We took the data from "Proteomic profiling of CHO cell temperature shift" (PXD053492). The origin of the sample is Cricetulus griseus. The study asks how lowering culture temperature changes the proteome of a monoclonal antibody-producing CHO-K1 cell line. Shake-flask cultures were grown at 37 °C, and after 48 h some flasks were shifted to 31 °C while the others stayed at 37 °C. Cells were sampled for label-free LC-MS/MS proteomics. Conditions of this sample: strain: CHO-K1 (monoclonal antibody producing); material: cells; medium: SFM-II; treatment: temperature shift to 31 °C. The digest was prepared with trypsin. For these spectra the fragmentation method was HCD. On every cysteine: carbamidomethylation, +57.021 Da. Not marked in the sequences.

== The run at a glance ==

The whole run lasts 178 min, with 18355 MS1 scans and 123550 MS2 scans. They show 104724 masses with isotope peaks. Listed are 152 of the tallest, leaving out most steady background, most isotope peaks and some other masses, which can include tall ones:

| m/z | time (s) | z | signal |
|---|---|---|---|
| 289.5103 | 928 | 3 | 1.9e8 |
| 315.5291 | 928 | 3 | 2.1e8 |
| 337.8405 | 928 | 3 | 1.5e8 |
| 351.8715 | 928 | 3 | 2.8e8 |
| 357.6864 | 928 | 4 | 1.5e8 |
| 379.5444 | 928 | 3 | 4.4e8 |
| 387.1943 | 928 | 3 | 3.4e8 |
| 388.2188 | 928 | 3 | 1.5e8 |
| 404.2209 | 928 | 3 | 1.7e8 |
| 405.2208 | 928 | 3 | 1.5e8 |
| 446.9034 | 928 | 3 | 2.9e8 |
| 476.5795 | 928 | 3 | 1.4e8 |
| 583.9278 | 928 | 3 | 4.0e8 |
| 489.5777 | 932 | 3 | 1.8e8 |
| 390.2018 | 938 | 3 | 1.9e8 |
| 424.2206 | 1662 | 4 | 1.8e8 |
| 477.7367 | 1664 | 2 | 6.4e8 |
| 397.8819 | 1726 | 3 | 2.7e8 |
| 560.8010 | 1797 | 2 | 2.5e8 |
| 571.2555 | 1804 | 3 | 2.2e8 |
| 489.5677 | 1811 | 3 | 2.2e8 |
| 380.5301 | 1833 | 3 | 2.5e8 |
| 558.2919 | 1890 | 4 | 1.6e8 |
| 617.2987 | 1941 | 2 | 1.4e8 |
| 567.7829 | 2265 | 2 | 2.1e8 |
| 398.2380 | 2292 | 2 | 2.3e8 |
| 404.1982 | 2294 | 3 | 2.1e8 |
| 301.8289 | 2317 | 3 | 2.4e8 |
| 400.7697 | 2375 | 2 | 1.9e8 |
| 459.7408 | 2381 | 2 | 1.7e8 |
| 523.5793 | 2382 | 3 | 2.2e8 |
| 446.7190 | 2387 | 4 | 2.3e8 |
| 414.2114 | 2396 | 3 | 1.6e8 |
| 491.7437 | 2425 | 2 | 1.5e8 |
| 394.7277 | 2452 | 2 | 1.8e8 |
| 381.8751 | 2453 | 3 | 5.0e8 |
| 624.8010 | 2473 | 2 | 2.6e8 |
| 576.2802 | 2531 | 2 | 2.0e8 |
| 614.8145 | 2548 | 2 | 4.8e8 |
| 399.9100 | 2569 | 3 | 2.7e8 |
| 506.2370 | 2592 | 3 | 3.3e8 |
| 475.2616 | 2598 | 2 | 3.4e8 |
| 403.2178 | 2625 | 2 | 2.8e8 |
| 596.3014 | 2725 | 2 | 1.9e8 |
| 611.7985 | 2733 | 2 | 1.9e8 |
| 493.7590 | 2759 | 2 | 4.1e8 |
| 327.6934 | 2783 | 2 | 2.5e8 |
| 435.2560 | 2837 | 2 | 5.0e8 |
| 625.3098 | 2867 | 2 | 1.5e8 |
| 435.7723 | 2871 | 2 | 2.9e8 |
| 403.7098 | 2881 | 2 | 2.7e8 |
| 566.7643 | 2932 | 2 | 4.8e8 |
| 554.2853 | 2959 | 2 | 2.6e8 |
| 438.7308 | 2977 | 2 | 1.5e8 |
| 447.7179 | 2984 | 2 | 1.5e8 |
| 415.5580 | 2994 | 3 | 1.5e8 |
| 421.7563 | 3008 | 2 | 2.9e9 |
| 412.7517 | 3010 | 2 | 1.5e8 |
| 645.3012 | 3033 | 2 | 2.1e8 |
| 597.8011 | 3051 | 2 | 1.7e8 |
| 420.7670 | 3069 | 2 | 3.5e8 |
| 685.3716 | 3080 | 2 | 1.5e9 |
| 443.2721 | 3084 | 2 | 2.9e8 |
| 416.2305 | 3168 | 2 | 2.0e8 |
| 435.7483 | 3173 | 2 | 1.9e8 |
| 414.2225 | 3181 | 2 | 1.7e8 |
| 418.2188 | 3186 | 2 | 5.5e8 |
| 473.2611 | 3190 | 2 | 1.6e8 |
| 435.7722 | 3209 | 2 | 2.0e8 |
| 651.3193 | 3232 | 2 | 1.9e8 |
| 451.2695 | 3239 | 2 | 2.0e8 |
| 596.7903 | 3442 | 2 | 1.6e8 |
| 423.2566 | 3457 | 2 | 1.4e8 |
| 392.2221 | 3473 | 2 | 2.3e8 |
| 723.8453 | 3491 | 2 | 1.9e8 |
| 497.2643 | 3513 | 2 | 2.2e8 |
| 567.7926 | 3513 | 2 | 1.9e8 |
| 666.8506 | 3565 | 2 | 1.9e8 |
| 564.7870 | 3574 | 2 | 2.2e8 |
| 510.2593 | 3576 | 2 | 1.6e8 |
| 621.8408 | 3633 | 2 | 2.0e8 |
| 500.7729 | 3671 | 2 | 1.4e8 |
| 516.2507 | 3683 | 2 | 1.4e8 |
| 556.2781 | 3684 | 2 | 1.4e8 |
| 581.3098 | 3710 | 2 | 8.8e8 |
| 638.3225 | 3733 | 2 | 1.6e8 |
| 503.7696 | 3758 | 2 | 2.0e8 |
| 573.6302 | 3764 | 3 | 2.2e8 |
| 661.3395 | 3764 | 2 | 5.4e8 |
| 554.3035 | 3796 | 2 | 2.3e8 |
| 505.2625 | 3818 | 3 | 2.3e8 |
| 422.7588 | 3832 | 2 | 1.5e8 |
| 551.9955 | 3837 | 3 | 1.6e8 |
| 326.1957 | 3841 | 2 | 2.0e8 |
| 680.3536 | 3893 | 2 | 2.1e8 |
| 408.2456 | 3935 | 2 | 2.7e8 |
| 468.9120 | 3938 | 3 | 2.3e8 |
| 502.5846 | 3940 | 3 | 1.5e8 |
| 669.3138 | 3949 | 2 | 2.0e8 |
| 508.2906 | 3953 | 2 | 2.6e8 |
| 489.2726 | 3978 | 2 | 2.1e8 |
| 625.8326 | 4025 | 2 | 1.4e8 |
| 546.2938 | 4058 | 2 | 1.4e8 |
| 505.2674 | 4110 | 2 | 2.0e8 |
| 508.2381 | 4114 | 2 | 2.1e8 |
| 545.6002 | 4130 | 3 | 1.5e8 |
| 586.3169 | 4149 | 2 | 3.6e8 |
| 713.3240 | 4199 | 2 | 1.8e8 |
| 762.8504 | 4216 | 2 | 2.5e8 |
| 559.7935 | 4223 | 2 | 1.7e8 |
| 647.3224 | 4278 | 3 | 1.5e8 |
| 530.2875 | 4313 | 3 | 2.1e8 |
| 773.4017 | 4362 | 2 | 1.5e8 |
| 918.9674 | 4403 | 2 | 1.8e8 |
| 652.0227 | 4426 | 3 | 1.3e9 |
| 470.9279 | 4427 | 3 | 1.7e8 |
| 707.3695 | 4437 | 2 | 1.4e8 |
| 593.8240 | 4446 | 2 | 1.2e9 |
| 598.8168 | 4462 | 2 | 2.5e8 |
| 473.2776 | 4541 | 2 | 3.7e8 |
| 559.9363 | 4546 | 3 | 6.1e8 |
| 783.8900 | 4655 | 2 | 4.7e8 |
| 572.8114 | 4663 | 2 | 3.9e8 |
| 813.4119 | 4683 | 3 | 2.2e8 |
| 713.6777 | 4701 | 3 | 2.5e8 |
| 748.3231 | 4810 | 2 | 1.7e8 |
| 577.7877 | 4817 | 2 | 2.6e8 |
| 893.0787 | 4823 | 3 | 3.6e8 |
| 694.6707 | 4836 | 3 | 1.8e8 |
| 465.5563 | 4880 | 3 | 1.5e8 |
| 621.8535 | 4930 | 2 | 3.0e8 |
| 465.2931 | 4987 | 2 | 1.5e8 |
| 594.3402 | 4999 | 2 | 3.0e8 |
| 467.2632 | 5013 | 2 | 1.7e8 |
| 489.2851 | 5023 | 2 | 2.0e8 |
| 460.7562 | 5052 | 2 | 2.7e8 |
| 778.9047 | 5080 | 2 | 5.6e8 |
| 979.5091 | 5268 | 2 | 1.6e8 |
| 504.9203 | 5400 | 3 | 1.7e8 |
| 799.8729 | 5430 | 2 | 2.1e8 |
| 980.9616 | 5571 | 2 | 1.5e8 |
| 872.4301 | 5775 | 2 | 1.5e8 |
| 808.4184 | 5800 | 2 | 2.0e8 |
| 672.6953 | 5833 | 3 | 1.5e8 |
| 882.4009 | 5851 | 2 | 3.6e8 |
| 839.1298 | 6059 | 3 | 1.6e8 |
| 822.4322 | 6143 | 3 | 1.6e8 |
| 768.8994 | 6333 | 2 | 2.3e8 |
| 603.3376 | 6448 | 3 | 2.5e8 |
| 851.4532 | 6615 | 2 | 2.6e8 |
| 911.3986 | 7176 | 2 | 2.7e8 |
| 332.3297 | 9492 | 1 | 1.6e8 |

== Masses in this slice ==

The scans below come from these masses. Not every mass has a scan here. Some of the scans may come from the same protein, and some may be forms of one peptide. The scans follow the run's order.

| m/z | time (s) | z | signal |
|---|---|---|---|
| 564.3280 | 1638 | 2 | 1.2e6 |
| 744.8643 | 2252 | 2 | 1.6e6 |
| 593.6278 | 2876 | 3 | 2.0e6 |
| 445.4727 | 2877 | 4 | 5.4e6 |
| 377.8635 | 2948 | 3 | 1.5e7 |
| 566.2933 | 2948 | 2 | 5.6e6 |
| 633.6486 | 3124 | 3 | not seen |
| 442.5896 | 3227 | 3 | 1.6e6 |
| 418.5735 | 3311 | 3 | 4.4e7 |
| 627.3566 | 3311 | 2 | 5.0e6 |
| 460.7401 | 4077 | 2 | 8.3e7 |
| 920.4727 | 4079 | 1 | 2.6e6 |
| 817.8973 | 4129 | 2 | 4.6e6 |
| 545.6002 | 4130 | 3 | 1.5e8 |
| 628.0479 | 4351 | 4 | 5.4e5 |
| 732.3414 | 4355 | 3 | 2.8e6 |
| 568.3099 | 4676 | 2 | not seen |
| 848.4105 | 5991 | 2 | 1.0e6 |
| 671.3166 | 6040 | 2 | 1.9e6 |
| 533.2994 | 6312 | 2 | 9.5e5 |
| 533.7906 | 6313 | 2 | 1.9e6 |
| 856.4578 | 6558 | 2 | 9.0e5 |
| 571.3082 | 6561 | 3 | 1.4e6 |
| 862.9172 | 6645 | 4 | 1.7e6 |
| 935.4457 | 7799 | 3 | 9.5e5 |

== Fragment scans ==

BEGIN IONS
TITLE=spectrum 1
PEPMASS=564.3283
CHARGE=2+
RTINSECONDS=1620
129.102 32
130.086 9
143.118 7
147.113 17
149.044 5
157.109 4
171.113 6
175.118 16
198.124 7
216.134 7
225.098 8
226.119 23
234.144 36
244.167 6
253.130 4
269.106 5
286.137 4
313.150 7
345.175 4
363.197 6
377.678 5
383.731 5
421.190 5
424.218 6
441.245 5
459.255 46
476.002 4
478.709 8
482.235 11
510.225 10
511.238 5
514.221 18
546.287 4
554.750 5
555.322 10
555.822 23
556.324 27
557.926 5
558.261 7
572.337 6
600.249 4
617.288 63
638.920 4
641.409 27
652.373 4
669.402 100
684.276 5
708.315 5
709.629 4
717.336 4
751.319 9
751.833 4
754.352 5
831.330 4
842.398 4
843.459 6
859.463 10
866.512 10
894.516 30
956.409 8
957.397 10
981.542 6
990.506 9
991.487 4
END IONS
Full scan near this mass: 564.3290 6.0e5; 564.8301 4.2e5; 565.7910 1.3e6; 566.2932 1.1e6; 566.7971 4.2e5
Top hit: RQSALLPQSK [0.99]
Peak identities: 129.102: y1-18 | 130.086: y1-17 | 147.113: y1 | 198.124: int PQ-28 | 216.134: y2-18 | 226.119: int PQ | 234.144: y2 | 313.150: int PQS | 345.175: y3-17 | 383.731: b7^2 | 441.245: y4-18 | 459.255: y4 | 555.322: prec-18^2 | 555.822: prec-17^2 | 556.324: b5 | 572.337: y5 | 641.409: a6 | 652.373: b6-17 | 669.402: b6 | 866.512: a8 | 894.516: b8 | 981.542: b9

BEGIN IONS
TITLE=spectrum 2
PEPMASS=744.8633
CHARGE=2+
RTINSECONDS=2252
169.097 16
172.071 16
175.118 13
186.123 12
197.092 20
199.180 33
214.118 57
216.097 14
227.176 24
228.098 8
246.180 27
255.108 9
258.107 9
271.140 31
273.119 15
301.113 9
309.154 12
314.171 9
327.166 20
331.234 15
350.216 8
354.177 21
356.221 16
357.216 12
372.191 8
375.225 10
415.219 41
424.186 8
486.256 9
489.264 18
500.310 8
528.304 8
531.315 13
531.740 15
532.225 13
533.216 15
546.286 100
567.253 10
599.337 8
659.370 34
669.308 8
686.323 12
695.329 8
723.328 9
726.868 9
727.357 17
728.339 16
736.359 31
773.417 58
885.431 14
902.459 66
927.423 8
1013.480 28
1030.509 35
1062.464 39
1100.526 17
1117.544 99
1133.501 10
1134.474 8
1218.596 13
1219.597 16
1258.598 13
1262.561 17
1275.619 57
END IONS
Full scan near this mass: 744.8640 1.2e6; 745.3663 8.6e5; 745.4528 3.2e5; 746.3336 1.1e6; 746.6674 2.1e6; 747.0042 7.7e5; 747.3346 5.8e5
Top hit: VNGTSQENIGNEVK [0.99]
Peak identities: 172.071: int NG | 186.123: a2 | 197.092: b2-17 | 214.118: b2 | 216.097: int SQ | 246.180: y2 | 255.108: int NGT-18 | 258.107: int QE | 271.140: b3 | 273.119: int NGT | 301.113: int GNE | 354.177: b4-18 | 357.216: y3-18 | 372.191: b4 | 375.225: y3 | 489.264: y4 | 546.286: y5 | 659.370: y6 | 686.323: y13-18^2 | 695.329: y13^2 | 736.359: prec-17^2 | 773.417: y7 | 885.431: y8-17 | 902.459: y8 | 1013.480: y9-17 | 1030.509: y9 | 1100.526: y10-17 | 1117.544: y10 | 1218.596: y11 | 1219.597: y11 isotope | 1258.598: y12-17 | 1275.619: y12

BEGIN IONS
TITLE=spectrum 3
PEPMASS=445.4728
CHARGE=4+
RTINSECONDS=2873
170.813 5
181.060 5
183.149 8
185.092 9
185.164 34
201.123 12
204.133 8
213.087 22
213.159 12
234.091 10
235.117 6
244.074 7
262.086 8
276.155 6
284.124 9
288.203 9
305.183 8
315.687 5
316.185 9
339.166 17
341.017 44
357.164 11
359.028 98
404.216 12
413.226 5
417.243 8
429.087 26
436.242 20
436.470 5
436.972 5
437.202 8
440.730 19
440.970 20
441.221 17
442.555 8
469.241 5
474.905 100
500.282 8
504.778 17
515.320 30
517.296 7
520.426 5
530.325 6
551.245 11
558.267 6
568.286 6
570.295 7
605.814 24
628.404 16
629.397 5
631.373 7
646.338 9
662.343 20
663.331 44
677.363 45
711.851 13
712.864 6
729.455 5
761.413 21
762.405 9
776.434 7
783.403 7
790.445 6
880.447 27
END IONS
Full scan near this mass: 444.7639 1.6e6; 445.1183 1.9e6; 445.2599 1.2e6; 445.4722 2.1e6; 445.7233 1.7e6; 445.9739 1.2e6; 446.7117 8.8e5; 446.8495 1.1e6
Top hit: QDLPDAMKPHEIQEK [0.99]
Peak identities: 276.155: y2 | 284.124: int PDA | 339.166: b3-18 | 404.216: y3 | 437.202: b4-17 | 440.730: y7^2 | 440.970: prec-18^4 | 441.221: prec-17^4 | 442.555: y11^3 | 474.905: y12^3 | 504.778: y8^2 | 517.296: y4 | 551.245: b5-18 | 558.267: b10-18^2 | 570.295: y9^2 | 605.814: y10^2 | 646.338: y5 | 663.331: y11^2 | 711.851: y12^2 | 783.403: y6 | 880.447: y7

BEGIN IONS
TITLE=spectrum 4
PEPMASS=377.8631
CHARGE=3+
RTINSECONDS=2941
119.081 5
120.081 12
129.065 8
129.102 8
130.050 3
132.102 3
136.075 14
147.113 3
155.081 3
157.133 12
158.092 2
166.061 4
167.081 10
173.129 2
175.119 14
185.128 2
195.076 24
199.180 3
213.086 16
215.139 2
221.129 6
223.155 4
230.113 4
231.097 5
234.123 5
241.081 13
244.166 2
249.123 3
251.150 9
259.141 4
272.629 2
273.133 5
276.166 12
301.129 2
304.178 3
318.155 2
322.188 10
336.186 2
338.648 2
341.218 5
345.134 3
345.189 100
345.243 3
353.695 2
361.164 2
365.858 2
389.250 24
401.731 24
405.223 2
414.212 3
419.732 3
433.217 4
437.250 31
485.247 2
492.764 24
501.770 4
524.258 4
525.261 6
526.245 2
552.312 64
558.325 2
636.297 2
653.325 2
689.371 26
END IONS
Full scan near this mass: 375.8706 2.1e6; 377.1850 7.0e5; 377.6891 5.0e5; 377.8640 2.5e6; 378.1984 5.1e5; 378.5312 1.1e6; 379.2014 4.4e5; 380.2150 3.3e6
Top hit: EEALHYLTR [0.99]
Peak identities: 136.075: Y immonium | 157.133: int AL-28 | 158.092: y1-17 | 175.119: y1 | 185.128: int AL | 215.139: int LT | 223.155: int LH-28 | 231.097: a2 | 241.081: b2-18 | 251.150: int LH | 259.141: y2-17 | 273.133: int HY-28 | 276.166: y2 | 301.129: int HY | 322.188: int ALH | 336.186: y5-18^2 | 345.189: y5^2 | 389.250: y3 | 401.731: y6^2 | 414.212: int LHY | 437.250: y7^2 | 485.247: int ALHY | 492.764: y8-18^2 | 501.770: y8^2 | 552.312: y4 | 689.371: y5

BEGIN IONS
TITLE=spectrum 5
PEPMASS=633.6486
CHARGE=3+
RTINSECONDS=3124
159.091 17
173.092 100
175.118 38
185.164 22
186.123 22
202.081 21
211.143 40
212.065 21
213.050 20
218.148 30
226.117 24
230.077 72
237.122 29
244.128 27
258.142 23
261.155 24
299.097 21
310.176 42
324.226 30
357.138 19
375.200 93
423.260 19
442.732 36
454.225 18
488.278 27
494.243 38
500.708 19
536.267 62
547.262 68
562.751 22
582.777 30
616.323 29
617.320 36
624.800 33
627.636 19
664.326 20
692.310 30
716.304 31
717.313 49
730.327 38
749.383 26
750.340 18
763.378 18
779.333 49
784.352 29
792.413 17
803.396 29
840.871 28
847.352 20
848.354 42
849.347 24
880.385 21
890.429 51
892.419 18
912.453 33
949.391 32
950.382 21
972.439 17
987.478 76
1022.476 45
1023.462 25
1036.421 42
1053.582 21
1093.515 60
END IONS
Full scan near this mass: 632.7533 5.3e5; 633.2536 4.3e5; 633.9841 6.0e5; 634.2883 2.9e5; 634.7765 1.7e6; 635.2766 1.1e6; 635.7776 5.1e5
Top hit: GTLKPHDYPSWEGGINK [0.99]
Peak identities: 159.091: W immonium | 244.128: y2-17 | 261.155: y2 | 375.200: b7^2 | 488.278: y5 | 494.243: y9^2 | 617.320: y6 | 627.636: prec-18^3 | 749.383: b7 | 750.340: y13^2 | 803.396: y7 | 890.429: y8 | 912.453: b8 | 987.478: y9

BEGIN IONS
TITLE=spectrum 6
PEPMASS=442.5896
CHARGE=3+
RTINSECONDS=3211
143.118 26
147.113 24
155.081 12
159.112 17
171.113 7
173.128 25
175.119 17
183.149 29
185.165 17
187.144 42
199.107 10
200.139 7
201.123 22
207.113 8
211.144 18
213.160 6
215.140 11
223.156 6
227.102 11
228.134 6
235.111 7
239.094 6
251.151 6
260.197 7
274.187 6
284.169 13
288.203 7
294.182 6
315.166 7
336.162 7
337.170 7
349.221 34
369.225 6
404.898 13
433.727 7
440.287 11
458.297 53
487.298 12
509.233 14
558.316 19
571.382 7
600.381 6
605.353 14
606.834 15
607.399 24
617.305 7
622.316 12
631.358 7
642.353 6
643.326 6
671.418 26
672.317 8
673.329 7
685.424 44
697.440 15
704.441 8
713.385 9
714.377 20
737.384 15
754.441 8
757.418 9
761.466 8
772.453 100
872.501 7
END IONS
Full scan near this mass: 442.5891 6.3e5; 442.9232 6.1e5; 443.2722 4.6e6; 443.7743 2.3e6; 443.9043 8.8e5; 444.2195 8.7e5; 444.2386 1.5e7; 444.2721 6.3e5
Top hit: LPPEQGPPLLHK [0.99]
Peak identities: 147.113: y1 | 183.149: a2 | 211.144: b2 | 284.169: y2 | 404.898: y11^3 | 558.316: y10^2 | 606.834: y11^2 | 607.399: y5 | 622.316: b6 | 704.441: y6 | 761.466: y7 | 872.501: y8-17
Looks chimeric with: ISNIPTIK (2+), giving 201.123: b2 | 260.197: y2 | 315.166: b3 | 458.297: y4 | 571.382: y5 | 685.424: y6 | 772.453: y7

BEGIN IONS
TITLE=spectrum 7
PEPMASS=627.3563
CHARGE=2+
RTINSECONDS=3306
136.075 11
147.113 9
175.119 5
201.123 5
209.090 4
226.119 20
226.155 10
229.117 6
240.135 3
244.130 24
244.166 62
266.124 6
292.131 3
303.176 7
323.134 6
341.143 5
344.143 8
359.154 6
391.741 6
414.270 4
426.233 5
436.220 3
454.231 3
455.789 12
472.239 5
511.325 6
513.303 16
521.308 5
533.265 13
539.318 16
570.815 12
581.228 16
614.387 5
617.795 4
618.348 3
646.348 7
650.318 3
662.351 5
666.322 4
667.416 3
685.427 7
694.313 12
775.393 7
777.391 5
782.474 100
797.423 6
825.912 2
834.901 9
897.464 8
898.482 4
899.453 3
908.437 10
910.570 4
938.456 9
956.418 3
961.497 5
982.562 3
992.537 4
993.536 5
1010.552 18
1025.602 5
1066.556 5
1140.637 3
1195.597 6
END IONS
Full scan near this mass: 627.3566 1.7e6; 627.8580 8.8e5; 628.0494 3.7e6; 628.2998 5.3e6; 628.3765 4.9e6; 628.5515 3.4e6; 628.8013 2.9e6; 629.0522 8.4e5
Top hit: LDDKPASLGLPK [0.99]
Peak identities: 147.113: y1 | 201.123: a2 | 226.155: y2-18 | 229.117: b2 | 244.130: int DK | 244.166: y2 | 344.143: b3 | 359.154: int DDK | 391.741: y8^2 | 414.270: y4 | 426.233: int PASLG | 454.231: b4-18 | 455.789: y9^2 | 472.239: b4 | 513.303: y10^2 | 539.318: int PASLGL | 570.815: y11^2 | 614.387: y6 | 618.348: prec-18^2 | 667.416: y7-18 | 685.427: y7 | 782.474: y8 | 897.464: b9 | 910.570: y9 | 982.562: a10 | 992.537: b10-18 | 993.536: b10-17 | 1010.552: b10 | 1025.602: y10 | 1140.637: y11
Looks chimeric with: HQEGEIFDTEKEKYEITEQR (4+), giving 175.119: y1 | 266.124: b2 | 303.176: y2 | 533.265: y4 | 581.228: b5 | 646.348: y5 | 694.313: b6 | 775.393: y6 | 938.456: y7 | 1066.556: y8 | 1195.597: y9

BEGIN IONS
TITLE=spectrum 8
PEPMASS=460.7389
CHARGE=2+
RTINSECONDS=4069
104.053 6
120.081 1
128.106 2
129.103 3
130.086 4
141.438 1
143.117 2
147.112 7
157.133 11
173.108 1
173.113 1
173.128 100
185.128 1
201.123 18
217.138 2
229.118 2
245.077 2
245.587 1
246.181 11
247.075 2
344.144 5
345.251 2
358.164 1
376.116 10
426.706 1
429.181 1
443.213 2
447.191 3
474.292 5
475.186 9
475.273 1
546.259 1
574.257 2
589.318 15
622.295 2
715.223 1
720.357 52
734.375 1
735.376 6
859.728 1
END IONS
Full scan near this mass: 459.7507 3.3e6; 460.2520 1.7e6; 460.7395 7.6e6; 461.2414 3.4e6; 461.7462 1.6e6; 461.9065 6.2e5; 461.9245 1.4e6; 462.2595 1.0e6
Top hit: SLMDEVVK [0.99]
Peak identities: 104.053: M immonium | 129.103: y1-18 | 130.086: y1-17 | 147.112: y1 | 173.128: a2 | 201.123: b2 | 229.118: int EV | 245.077: int DE | 246.181: y2 | 247.075: int MD | 344.144: int DEV | 345.251: y3 | 376.116: int MDE | 429.181: b4-18 | 443.213: int DEVV | 447.191: b4 | 474.292: y4 | 475.186: int MDEV | 589.318: y5 | 720.357: y6

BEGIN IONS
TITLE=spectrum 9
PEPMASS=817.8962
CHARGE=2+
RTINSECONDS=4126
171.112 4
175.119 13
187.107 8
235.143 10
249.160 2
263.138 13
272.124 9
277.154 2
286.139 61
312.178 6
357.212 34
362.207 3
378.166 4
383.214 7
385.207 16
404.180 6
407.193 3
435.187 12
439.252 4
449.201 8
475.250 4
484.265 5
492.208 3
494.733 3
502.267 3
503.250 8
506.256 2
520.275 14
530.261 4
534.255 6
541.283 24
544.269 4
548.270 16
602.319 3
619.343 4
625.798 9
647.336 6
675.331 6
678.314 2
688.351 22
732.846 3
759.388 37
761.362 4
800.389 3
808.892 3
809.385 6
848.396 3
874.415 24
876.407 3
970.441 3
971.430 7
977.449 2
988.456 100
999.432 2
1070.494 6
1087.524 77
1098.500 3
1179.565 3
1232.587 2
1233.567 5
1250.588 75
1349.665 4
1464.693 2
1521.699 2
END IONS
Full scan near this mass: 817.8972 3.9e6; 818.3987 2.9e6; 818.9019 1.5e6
Top hit: LGDVYVNDAFGTAHR [0.99]
Peak identities: 171.112: b2 | 175.119: y1 | 235.143: int VY-28 | 263.138: int VY | 272.124: int GDV | 286.139: b3 | 312.178: y2 | 357.212: a4 | 362.207: int VYV | 378.166: int DVY | 383.214: y3 | 385.207: b4 | 435.187: int GDVY | 484.265: y4 | 492.208: int YVND | 494.733: y9^2 | 520.275: a5 | 530.261: b5-18 | 541.283: y5 | 544.269: y10^2 | 548.270: b5 | 619.343: a6 | 625.798: y11^2 | 647.336: b6 | 675.331: y12^2 | 688.351: y6 | 732.846: y13^2 | 759.388: y7 | 761.362: y14^2 | 808.892: prec-18^2 | 809.385: prec-17^2 | 874.415: y8 | 876.407: b8 | 970.441: y9-18 | 971.430: y9-17 | 988.456: y9 | 1070.494: y10-17 | 1087.524: y10 | 1232.587: y11-18 | 1233.567: y11-17 | 1250.588: y11 | 1349.665: y12 | 1464.693: y13 | 1521.699: y14

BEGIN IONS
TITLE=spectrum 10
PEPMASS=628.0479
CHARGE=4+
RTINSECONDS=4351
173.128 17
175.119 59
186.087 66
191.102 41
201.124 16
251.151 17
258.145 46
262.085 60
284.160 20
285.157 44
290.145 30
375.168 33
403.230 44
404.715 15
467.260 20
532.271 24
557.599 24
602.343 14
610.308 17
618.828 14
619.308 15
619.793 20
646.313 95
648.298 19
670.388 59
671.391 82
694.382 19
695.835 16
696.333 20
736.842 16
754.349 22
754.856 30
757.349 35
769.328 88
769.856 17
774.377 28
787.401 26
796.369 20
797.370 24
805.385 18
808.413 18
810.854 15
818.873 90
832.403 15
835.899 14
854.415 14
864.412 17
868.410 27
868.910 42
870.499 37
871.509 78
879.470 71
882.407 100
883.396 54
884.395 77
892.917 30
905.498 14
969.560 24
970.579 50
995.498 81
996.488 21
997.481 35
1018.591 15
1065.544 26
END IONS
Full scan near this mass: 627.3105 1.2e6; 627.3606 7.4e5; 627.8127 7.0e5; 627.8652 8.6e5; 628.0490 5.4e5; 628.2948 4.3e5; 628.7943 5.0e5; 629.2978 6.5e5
Top hit: GEKEQQEAIEHIDEVQNEIDR [0.90]
Peak identities: 175.119: y1 | 290.145: y2 | 403.230: y3 | 532.271: y4 | 646.313: y5 | 754.349: b13^2 | 754.856: b13^2 isotope | 757.349: y6-17 | 774.377: y6 | 805.385: y13^2 | 818.873: b14^2 | 832.403: y14-17^2 | 868.410: b15^2 | 868.910: b15^2 isotope

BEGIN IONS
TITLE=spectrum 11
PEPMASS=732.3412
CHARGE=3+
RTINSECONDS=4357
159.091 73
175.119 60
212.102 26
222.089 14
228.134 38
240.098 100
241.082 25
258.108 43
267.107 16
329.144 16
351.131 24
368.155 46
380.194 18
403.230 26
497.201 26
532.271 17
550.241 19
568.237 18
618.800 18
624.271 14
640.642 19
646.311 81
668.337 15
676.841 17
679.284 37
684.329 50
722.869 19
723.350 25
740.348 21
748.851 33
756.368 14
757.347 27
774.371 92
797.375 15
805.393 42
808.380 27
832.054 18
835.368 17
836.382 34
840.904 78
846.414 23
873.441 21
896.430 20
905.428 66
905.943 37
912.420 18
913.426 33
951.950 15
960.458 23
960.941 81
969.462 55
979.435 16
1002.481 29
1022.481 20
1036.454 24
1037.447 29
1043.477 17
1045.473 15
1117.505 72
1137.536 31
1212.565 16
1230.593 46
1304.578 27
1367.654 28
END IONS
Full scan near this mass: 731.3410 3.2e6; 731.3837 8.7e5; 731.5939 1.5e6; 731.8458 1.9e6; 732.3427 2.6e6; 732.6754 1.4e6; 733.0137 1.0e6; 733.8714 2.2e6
Relative to scan 10, the neutral mass is about 314.16 Da lighter. Recurring here: that scan's y1, y3, y4, y5, y6 and y13^2.
Top hit: EQQEAIEHIDEVQNEIDR [0.99]
Peak identities: 175.119: y1 | 228.134: int VQ | 240.098: b2-18 | 241.082: b2-17 | 258.108: b2 | 267.107: int EH | 329.144: int QEA | 368.155: b3-18 | 380.194: int IEH | 403.230: y3 | 497.201: b4-18 | 532.271: y4 | 568.237: b5-18 | 646.311: y5 | 684.329: y11^2 | 748.851: y12^2 | 756.368: y6-18 | 757.347: y6-17 | 774.371: y6 | 805.393: y13^2 | 840.904: y14^2 | 873.441: y7 | 896.430: y15-18^2 | 905.428: y15^2 | 960.458: y16-18^2 | 960.941: y16-17^2 | 969.462: y16^2 | 1002.481: y8 | 1117.505: y9 | 1230.593: y10 | 1304.578: b11-18 | 1367.654: y11
Looks chimeric with: TAIHTAAMDMLGGSGVESQCR (3+), giving 550.241: y4 | 679.284: y5 | 835.368: y7 | 912.420: b9

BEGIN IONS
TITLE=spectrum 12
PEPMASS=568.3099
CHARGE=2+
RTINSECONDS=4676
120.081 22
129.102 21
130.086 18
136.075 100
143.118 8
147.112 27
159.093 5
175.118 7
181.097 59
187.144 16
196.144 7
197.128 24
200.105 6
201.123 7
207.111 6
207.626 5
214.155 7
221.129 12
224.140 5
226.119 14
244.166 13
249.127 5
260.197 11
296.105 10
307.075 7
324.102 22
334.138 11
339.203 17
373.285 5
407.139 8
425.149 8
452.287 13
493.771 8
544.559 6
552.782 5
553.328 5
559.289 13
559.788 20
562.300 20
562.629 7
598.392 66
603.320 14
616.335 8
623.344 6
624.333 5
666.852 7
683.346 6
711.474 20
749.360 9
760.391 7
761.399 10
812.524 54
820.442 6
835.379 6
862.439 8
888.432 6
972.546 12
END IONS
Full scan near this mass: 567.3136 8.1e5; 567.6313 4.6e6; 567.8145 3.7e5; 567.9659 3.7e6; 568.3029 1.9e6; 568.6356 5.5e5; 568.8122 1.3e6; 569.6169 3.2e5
Top hit: YCTLPQILK [0.99]
Peak identities: 129.102: y1-18 | 130.086: y1-17 | 136.075: Y immonium | 147.112: y1 | 226.119: int PQ | 260.197: y2 | 296.105: a2 | 324.102: b2 | 339.203: int LPQ | 373.285: y3 | 407.139: b3-18 | 425.149: b3 | 452.287: int LPQI | 598.392: y5 | 711.474: y6 | 812.524: y7 | 972.546: y8

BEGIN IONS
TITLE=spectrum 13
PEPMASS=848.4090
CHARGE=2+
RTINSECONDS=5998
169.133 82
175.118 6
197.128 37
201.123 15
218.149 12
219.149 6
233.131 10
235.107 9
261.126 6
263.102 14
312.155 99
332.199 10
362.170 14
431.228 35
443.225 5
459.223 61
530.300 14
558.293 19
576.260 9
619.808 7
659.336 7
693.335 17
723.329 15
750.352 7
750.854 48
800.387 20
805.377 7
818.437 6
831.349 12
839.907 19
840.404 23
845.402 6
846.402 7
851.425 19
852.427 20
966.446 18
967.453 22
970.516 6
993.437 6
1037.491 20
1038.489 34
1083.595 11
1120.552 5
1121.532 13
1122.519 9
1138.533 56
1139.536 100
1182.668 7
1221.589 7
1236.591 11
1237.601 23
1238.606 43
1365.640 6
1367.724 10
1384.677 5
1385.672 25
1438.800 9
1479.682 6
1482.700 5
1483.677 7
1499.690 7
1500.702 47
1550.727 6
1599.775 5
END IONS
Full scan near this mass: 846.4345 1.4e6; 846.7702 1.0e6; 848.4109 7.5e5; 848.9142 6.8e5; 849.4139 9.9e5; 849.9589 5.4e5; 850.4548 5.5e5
Top hit: PVDFVTADKFDENAK [0.99]
Peak identities: 169.133: a2 | 197.128: b2 | 201.123: y2-17 | 218.149: y2 | 235.107: int DF-28 | 263.102: int DF | 312.155: b3 | 362.170: int VDF | 431.228: a4 | 443.225: y4-18 | 459.223: b4 | 558.293: b5 | 576.260: y5 | 659.336: b6 | 723.329: y6 | 750.352: y13^2 | 839.907: prec-17^2 | 840.404: prec-17^2 isotope | 845.402: b8 | 851.425: y7 | 852.427: y7 isotope | 966.446: y8 | 967.453: y8 isotope | 1037.491: y9 | 1120.552: b10 | 1138.533: y10 | 1237.601: y11 | 1384.677: y12 | 1499.690: y13

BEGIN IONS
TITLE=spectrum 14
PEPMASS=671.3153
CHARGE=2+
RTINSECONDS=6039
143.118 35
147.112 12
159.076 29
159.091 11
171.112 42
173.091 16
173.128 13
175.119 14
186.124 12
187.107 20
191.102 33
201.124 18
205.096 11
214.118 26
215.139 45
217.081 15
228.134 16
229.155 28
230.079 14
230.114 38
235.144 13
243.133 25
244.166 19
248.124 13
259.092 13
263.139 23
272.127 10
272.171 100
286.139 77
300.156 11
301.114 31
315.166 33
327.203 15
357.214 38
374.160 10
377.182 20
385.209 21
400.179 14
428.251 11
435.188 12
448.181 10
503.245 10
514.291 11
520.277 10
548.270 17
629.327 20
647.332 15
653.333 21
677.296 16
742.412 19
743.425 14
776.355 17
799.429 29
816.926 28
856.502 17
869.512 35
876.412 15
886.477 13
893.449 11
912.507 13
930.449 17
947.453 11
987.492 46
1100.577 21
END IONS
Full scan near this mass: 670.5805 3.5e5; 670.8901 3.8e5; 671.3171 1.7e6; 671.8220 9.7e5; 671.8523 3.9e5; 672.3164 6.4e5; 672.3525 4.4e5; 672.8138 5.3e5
Against scan 9, this peptide measures about 293.16 Da lighter. Shared peaks include that scan's b2, b3, b4, b5, b6 and b8. Moved by the same mass: scan 9's y4 to 191.102 (y2 here), y5 to 248.124 (y3 here).
Top hit: LGDVYVNDAFGTA [0.99]
Peak identities: 143.118: a2 | 171.112: b2 | 173.091: y2-18 | 191.102: y2 | 230.114: y3-18 | 248.124: y3 | 286.139: b3 | 301.114: int NDA | 357.214: a4 | 377.182: y4-18 | 385.209: b4 | 400.179: int VNDA | 435.188: int GDVY | 448.181: int NDAF | 520.277: a5 | 548.270: b5 | 629.327: b6-18 | 647.332: b6 | 677.296: y7-18 | 776.355: y8-18 | 876.412: b8 | 947.453: b9

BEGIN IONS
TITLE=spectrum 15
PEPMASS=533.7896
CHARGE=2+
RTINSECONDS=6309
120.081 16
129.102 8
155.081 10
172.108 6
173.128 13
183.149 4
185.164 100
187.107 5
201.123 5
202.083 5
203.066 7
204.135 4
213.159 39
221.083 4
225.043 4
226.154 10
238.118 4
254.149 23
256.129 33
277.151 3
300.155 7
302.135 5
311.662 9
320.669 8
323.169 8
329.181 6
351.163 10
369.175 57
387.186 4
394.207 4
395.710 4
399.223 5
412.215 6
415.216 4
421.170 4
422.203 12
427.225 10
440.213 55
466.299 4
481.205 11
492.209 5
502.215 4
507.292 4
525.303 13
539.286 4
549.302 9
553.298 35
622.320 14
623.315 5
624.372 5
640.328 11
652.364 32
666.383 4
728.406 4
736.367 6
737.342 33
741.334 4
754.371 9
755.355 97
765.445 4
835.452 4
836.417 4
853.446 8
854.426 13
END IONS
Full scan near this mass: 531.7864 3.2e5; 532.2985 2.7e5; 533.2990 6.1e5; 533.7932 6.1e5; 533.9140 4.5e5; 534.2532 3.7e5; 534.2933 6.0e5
Top hit: VLPGVDALSN[-17.0265]V [0.35]
Peak identities: 185.164: a2 | 213.159: b2 | 254.149: int PGV | 300.155: int DAL | 302.135: y3 | 369.175: int PGVD | 387.186: int DALS | 399.223: int VDAL | 415.216: y4 | 440.213: int PGVDA | 466.299: b5 | 553.298: int PGVDAL | 624.372: a7 | 652.364: b7 | 765.445: b8 | 836.417: y9-18 | 854.426: y9

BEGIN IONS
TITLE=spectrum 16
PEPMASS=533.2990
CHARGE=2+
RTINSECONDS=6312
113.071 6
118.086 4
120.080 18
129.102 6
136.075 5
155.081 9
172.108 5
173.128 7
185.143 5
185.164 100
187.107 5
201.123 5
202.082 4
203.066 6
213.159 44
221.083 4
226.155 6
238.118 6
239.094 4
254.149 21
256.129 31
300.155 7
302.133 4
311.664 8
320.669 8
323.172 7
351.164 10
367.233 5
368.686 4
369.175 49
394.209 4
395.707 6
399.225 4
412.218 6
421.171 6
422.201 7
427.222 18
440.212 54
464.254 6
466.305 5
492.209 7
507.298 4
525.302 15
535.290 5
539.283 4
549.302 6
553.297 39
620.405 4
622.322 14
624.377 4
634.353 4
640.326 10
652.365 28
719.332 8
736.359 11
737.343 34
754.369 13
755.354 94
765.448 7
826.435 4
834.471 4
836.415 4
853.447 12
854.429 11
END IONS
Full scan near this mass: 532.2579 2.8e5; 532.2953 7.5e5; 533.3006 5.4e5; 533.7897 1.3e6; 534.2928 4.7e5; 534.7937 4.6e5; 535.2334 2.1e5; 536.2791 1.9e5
Top hit: VLPGVDALS[-18.0106]NV [0.80]
Peak identities: 118.086: y1 | 185.164: a2 | 213.159: b2 | 254.149: int PGV | 300.155: int DAL | 367.233: b4 | 369.175: int PGVD | 399.225: int VDAL | 440.212: int PGVDA | 466.305: b5 | 553.297: int PGVDAL | 634.353: b7-18 | 652.365: b7 | 765.448: b8 | 834.471: b9 | 836.415: y9-17 | 853.447: y9

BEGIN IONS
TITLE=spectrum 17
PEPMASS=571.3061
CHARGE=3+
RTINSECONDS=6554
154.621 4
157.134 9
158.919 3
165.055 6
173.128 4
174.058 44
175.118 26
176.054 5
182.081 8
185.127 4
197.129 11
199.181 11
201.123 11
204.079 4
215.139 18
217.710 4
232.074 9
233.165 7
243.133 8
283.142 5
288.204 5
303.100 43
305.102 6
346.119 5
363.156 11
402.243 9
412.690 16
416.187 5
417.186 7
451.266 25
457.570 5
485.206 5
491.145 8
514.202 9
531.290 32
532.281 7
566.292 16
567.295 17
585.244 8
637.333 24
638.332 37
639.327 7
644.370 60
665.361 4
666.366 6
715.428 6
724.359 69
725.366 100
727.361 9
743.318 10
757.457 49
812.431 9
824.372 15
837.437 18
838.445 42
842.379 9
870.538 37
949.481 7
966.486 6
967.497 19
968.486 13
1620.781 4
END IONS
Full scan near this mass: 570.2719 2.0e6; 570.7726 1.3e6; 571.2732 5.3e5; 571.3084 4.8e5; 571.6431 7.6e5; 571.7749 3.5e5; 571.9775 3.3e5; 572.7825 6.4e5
Top hit: CANPAAGTVILLENLR [0.99]
Peak identities: 175.118: y1 | 204.079: a2 | 232.074: b2 | 283.142: int ANP | 288.204: y2 | 346.119: b3 | 402.243: y3 | 514.202: b5 | 531.290: y4 | 585.244: b6 | 644.370: y5 | 743.318: b8 | 757.457: y6 | 824.372: b9-18 | 842.379: b9 | 870.538: y7

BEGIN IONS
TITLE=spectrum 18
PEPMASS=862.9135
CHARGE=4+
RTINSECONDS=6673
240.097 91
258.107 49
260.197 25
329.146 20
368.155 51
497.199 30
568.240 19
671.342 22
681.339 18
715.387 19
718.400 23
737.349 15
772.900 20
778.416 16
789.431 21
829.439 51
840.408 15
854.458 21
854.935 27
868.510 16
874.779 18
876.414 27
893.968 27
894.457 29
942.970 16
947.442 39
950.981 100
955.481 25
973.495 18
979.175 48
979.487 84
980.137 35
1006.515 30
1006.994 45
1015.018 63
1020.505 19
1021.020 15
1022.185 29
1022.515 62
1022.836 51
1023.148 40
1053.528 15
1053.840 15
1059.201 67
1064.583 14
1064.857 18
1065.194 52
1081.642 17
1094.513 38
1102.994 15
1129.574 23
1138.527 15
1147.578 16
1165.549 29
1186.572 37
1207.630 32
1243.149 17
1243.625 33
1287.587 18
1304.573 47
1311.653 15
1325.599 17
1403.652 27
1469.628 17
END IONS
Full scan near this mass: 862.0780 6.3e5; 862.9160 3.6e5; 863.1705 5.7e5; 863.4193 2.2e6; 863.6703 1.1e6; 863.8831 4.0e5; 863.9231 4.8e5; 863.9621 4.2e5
Top hit: EQQEAIEHIDEVQNEINRLNEQASEEILK [0.60]
Peak identities: 240.097: b2-18 | 258.107: b2 | 260.197: y2 | 329.146: int QEA | 368.155: b3-18 | 497.199: b4-18 | 568.240: b5-18 | 715.387: y12^2 | 718.400: y6 | 789.431: y7 | 1304.573: b11-18 | 1403.652: b12-18

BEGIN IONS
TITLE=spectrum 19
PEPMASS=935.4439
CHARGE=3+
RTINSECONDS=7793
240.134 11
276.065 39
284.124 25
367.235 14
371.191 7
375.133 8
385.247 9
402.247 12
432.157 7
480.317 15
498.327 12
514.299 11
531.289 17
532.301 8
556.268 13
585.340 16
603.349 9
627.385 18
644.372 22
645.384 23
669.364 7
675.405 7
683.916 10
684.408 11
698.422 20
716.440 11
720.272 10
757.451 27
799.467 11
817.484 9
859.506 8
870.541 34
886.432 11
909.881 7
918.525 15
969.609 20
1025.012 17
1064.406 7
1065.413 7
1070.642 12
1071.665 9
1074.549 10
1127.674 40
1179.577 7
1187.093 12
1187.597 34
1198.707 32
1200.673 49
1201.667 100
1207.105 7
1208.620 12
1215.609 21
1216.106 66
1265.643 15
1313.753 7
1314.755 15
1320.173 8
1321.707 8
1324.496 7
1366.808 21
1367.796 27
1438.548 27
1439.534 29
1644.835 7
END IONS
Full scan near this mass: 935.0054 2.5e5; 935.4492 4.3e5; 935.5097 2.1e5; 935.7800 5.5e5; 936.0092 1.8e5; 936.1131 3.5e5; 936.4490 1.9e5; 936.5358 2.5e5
Compared with scan 17, this peptide measures about 1092.41 Da heavier. Shared peaks include scan 17's y3, y4, y5, y6 and y7. Shifted by that mass: that scan's b2 to 1324.496 (b12 here), b3 to 1438.548 (b13 here).
Top hit: DCVGPEVENACANPAAGTVILLENLR and a sodium ion in place of a proton (+21.982 Da), position not fixed by the fragments [0.90]
Peak identities: 240.134: int PAA | 276.065: b2 | 375.133: b3 | 402.247: y3 | 432.157: b4 | 531.289: y4 | 644.372: y5 | 683.916: y13^2 | 757.451: y6 | 870.541: y7 | 969.609: y8 | 1070.642: y9 | 1127.674: y10 | 1187.093: y22^2 | 1198.707: y11 | 1207.105: y23-17^2 | 1215.609: y23^2 | 1324.496: b12 | 1366.808: y13 | 1438.548: b13

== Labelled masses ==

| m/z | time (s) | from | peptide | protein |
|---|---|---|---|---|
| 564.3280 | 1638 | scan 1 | RQSALLPQSK | Set |
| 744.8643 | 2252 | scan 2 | VNGTSQENIGNEVK | Phyh |
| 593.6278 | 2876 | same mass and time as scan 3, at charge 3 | QDLPDAMKPHEIQEK | Arf6 |
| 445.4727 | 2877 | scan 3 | QDLPDAMKPHEIQEK | Arf6 |
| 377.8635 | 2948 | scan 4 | EEALHYLTR | Set |
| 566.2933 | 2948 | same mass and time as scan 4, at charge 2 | EEALHYLTR | Set |
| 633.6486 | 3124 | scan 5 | GTLKPHDYPSWEGGINK | Phyh |
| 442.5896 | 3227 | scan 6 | LPPEQGPPLLHK | COMM domain containing 8 (A0A8C2LZ66) |
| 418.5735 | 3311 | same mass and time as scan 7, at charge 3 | LDDKPASLGLPK | Set |
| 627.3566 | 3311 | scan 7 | LDDKPASLGLPK | Set |
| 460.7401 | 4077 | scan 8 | SLMDEVVK | PGK1 |
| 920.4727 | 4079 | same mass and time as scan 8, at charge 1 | SLMDEVVK | PGK1 |
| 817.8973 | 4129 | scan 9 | LGDVYVNDAFGTAHR | PGK1 |
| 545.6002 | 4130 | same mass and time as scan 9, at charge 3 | LGDVYVNDAFGTAHR | PGK1 |
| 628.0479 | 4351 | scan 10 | GEKEQQEAIEHIDEVQNEIDR | Set |
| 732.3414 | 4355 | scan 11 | EQQEAIEHIDEVQNEIDR | Set |
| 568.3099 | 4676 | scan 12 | YCTLPQILK | Phyh |
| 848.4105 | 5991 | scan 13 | PVDFVTADKFDENAK | PGK1 |
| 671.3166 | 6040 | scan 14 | LGDVYVNDAFGTA | PGK1 |
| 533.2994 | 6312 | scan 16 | VLPGVDALS[-18.0106]NV (uncertain) | PGK1, if the peptide is right |
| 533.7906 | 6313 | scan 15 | VLPGVDALSN[-17.0265]V (only a guess) | PGK1, if the peptide is right |
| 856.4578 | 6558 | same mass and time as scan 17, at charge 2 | CANPAAGTVILLENLR | PGK1 |
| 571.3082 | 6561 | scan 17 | CANPAAGTVILLENLR | PGK1 |
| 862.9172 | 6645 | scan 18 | EQQEAIEHIDEVQNEINRLNEQASEEILK (uncertain) | a variant or close relative of Set, if the peptide is right |
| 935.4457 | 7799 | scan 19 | DCVGPEVENACANPAAGTVILLENLR with a sodium ion in place of a proton (+21.982 Da) (unlocalised) | PGK1 |

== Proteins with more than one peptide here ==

- Scans 1, 4, 7, 10 and 11: 5 peptides of Protein SET (Set, A0A3L7HDL6). These scans cover residues 5-14, 24-56 and 113-121 of its 289 residues. Scan 18 may belong here too.
- Scans 2, 5 and 12: 3 peptides of Phytanoyl-CoA dioxygenase, peroxisomal (Phyh, G3GVQ7). These scans cover residues 133-141, 215-231 and 292-305 of its 338 residues.
- Scans 8, 9, 13, 14, 17 and 19: 6 peptides of Phosphoglycerate kinase 1 (PGK1, P50310). These scans cover residues 98-123, 157-171, 283-297 and 354-361 of its 417 residues. Scans 15 and 16 may belong here too.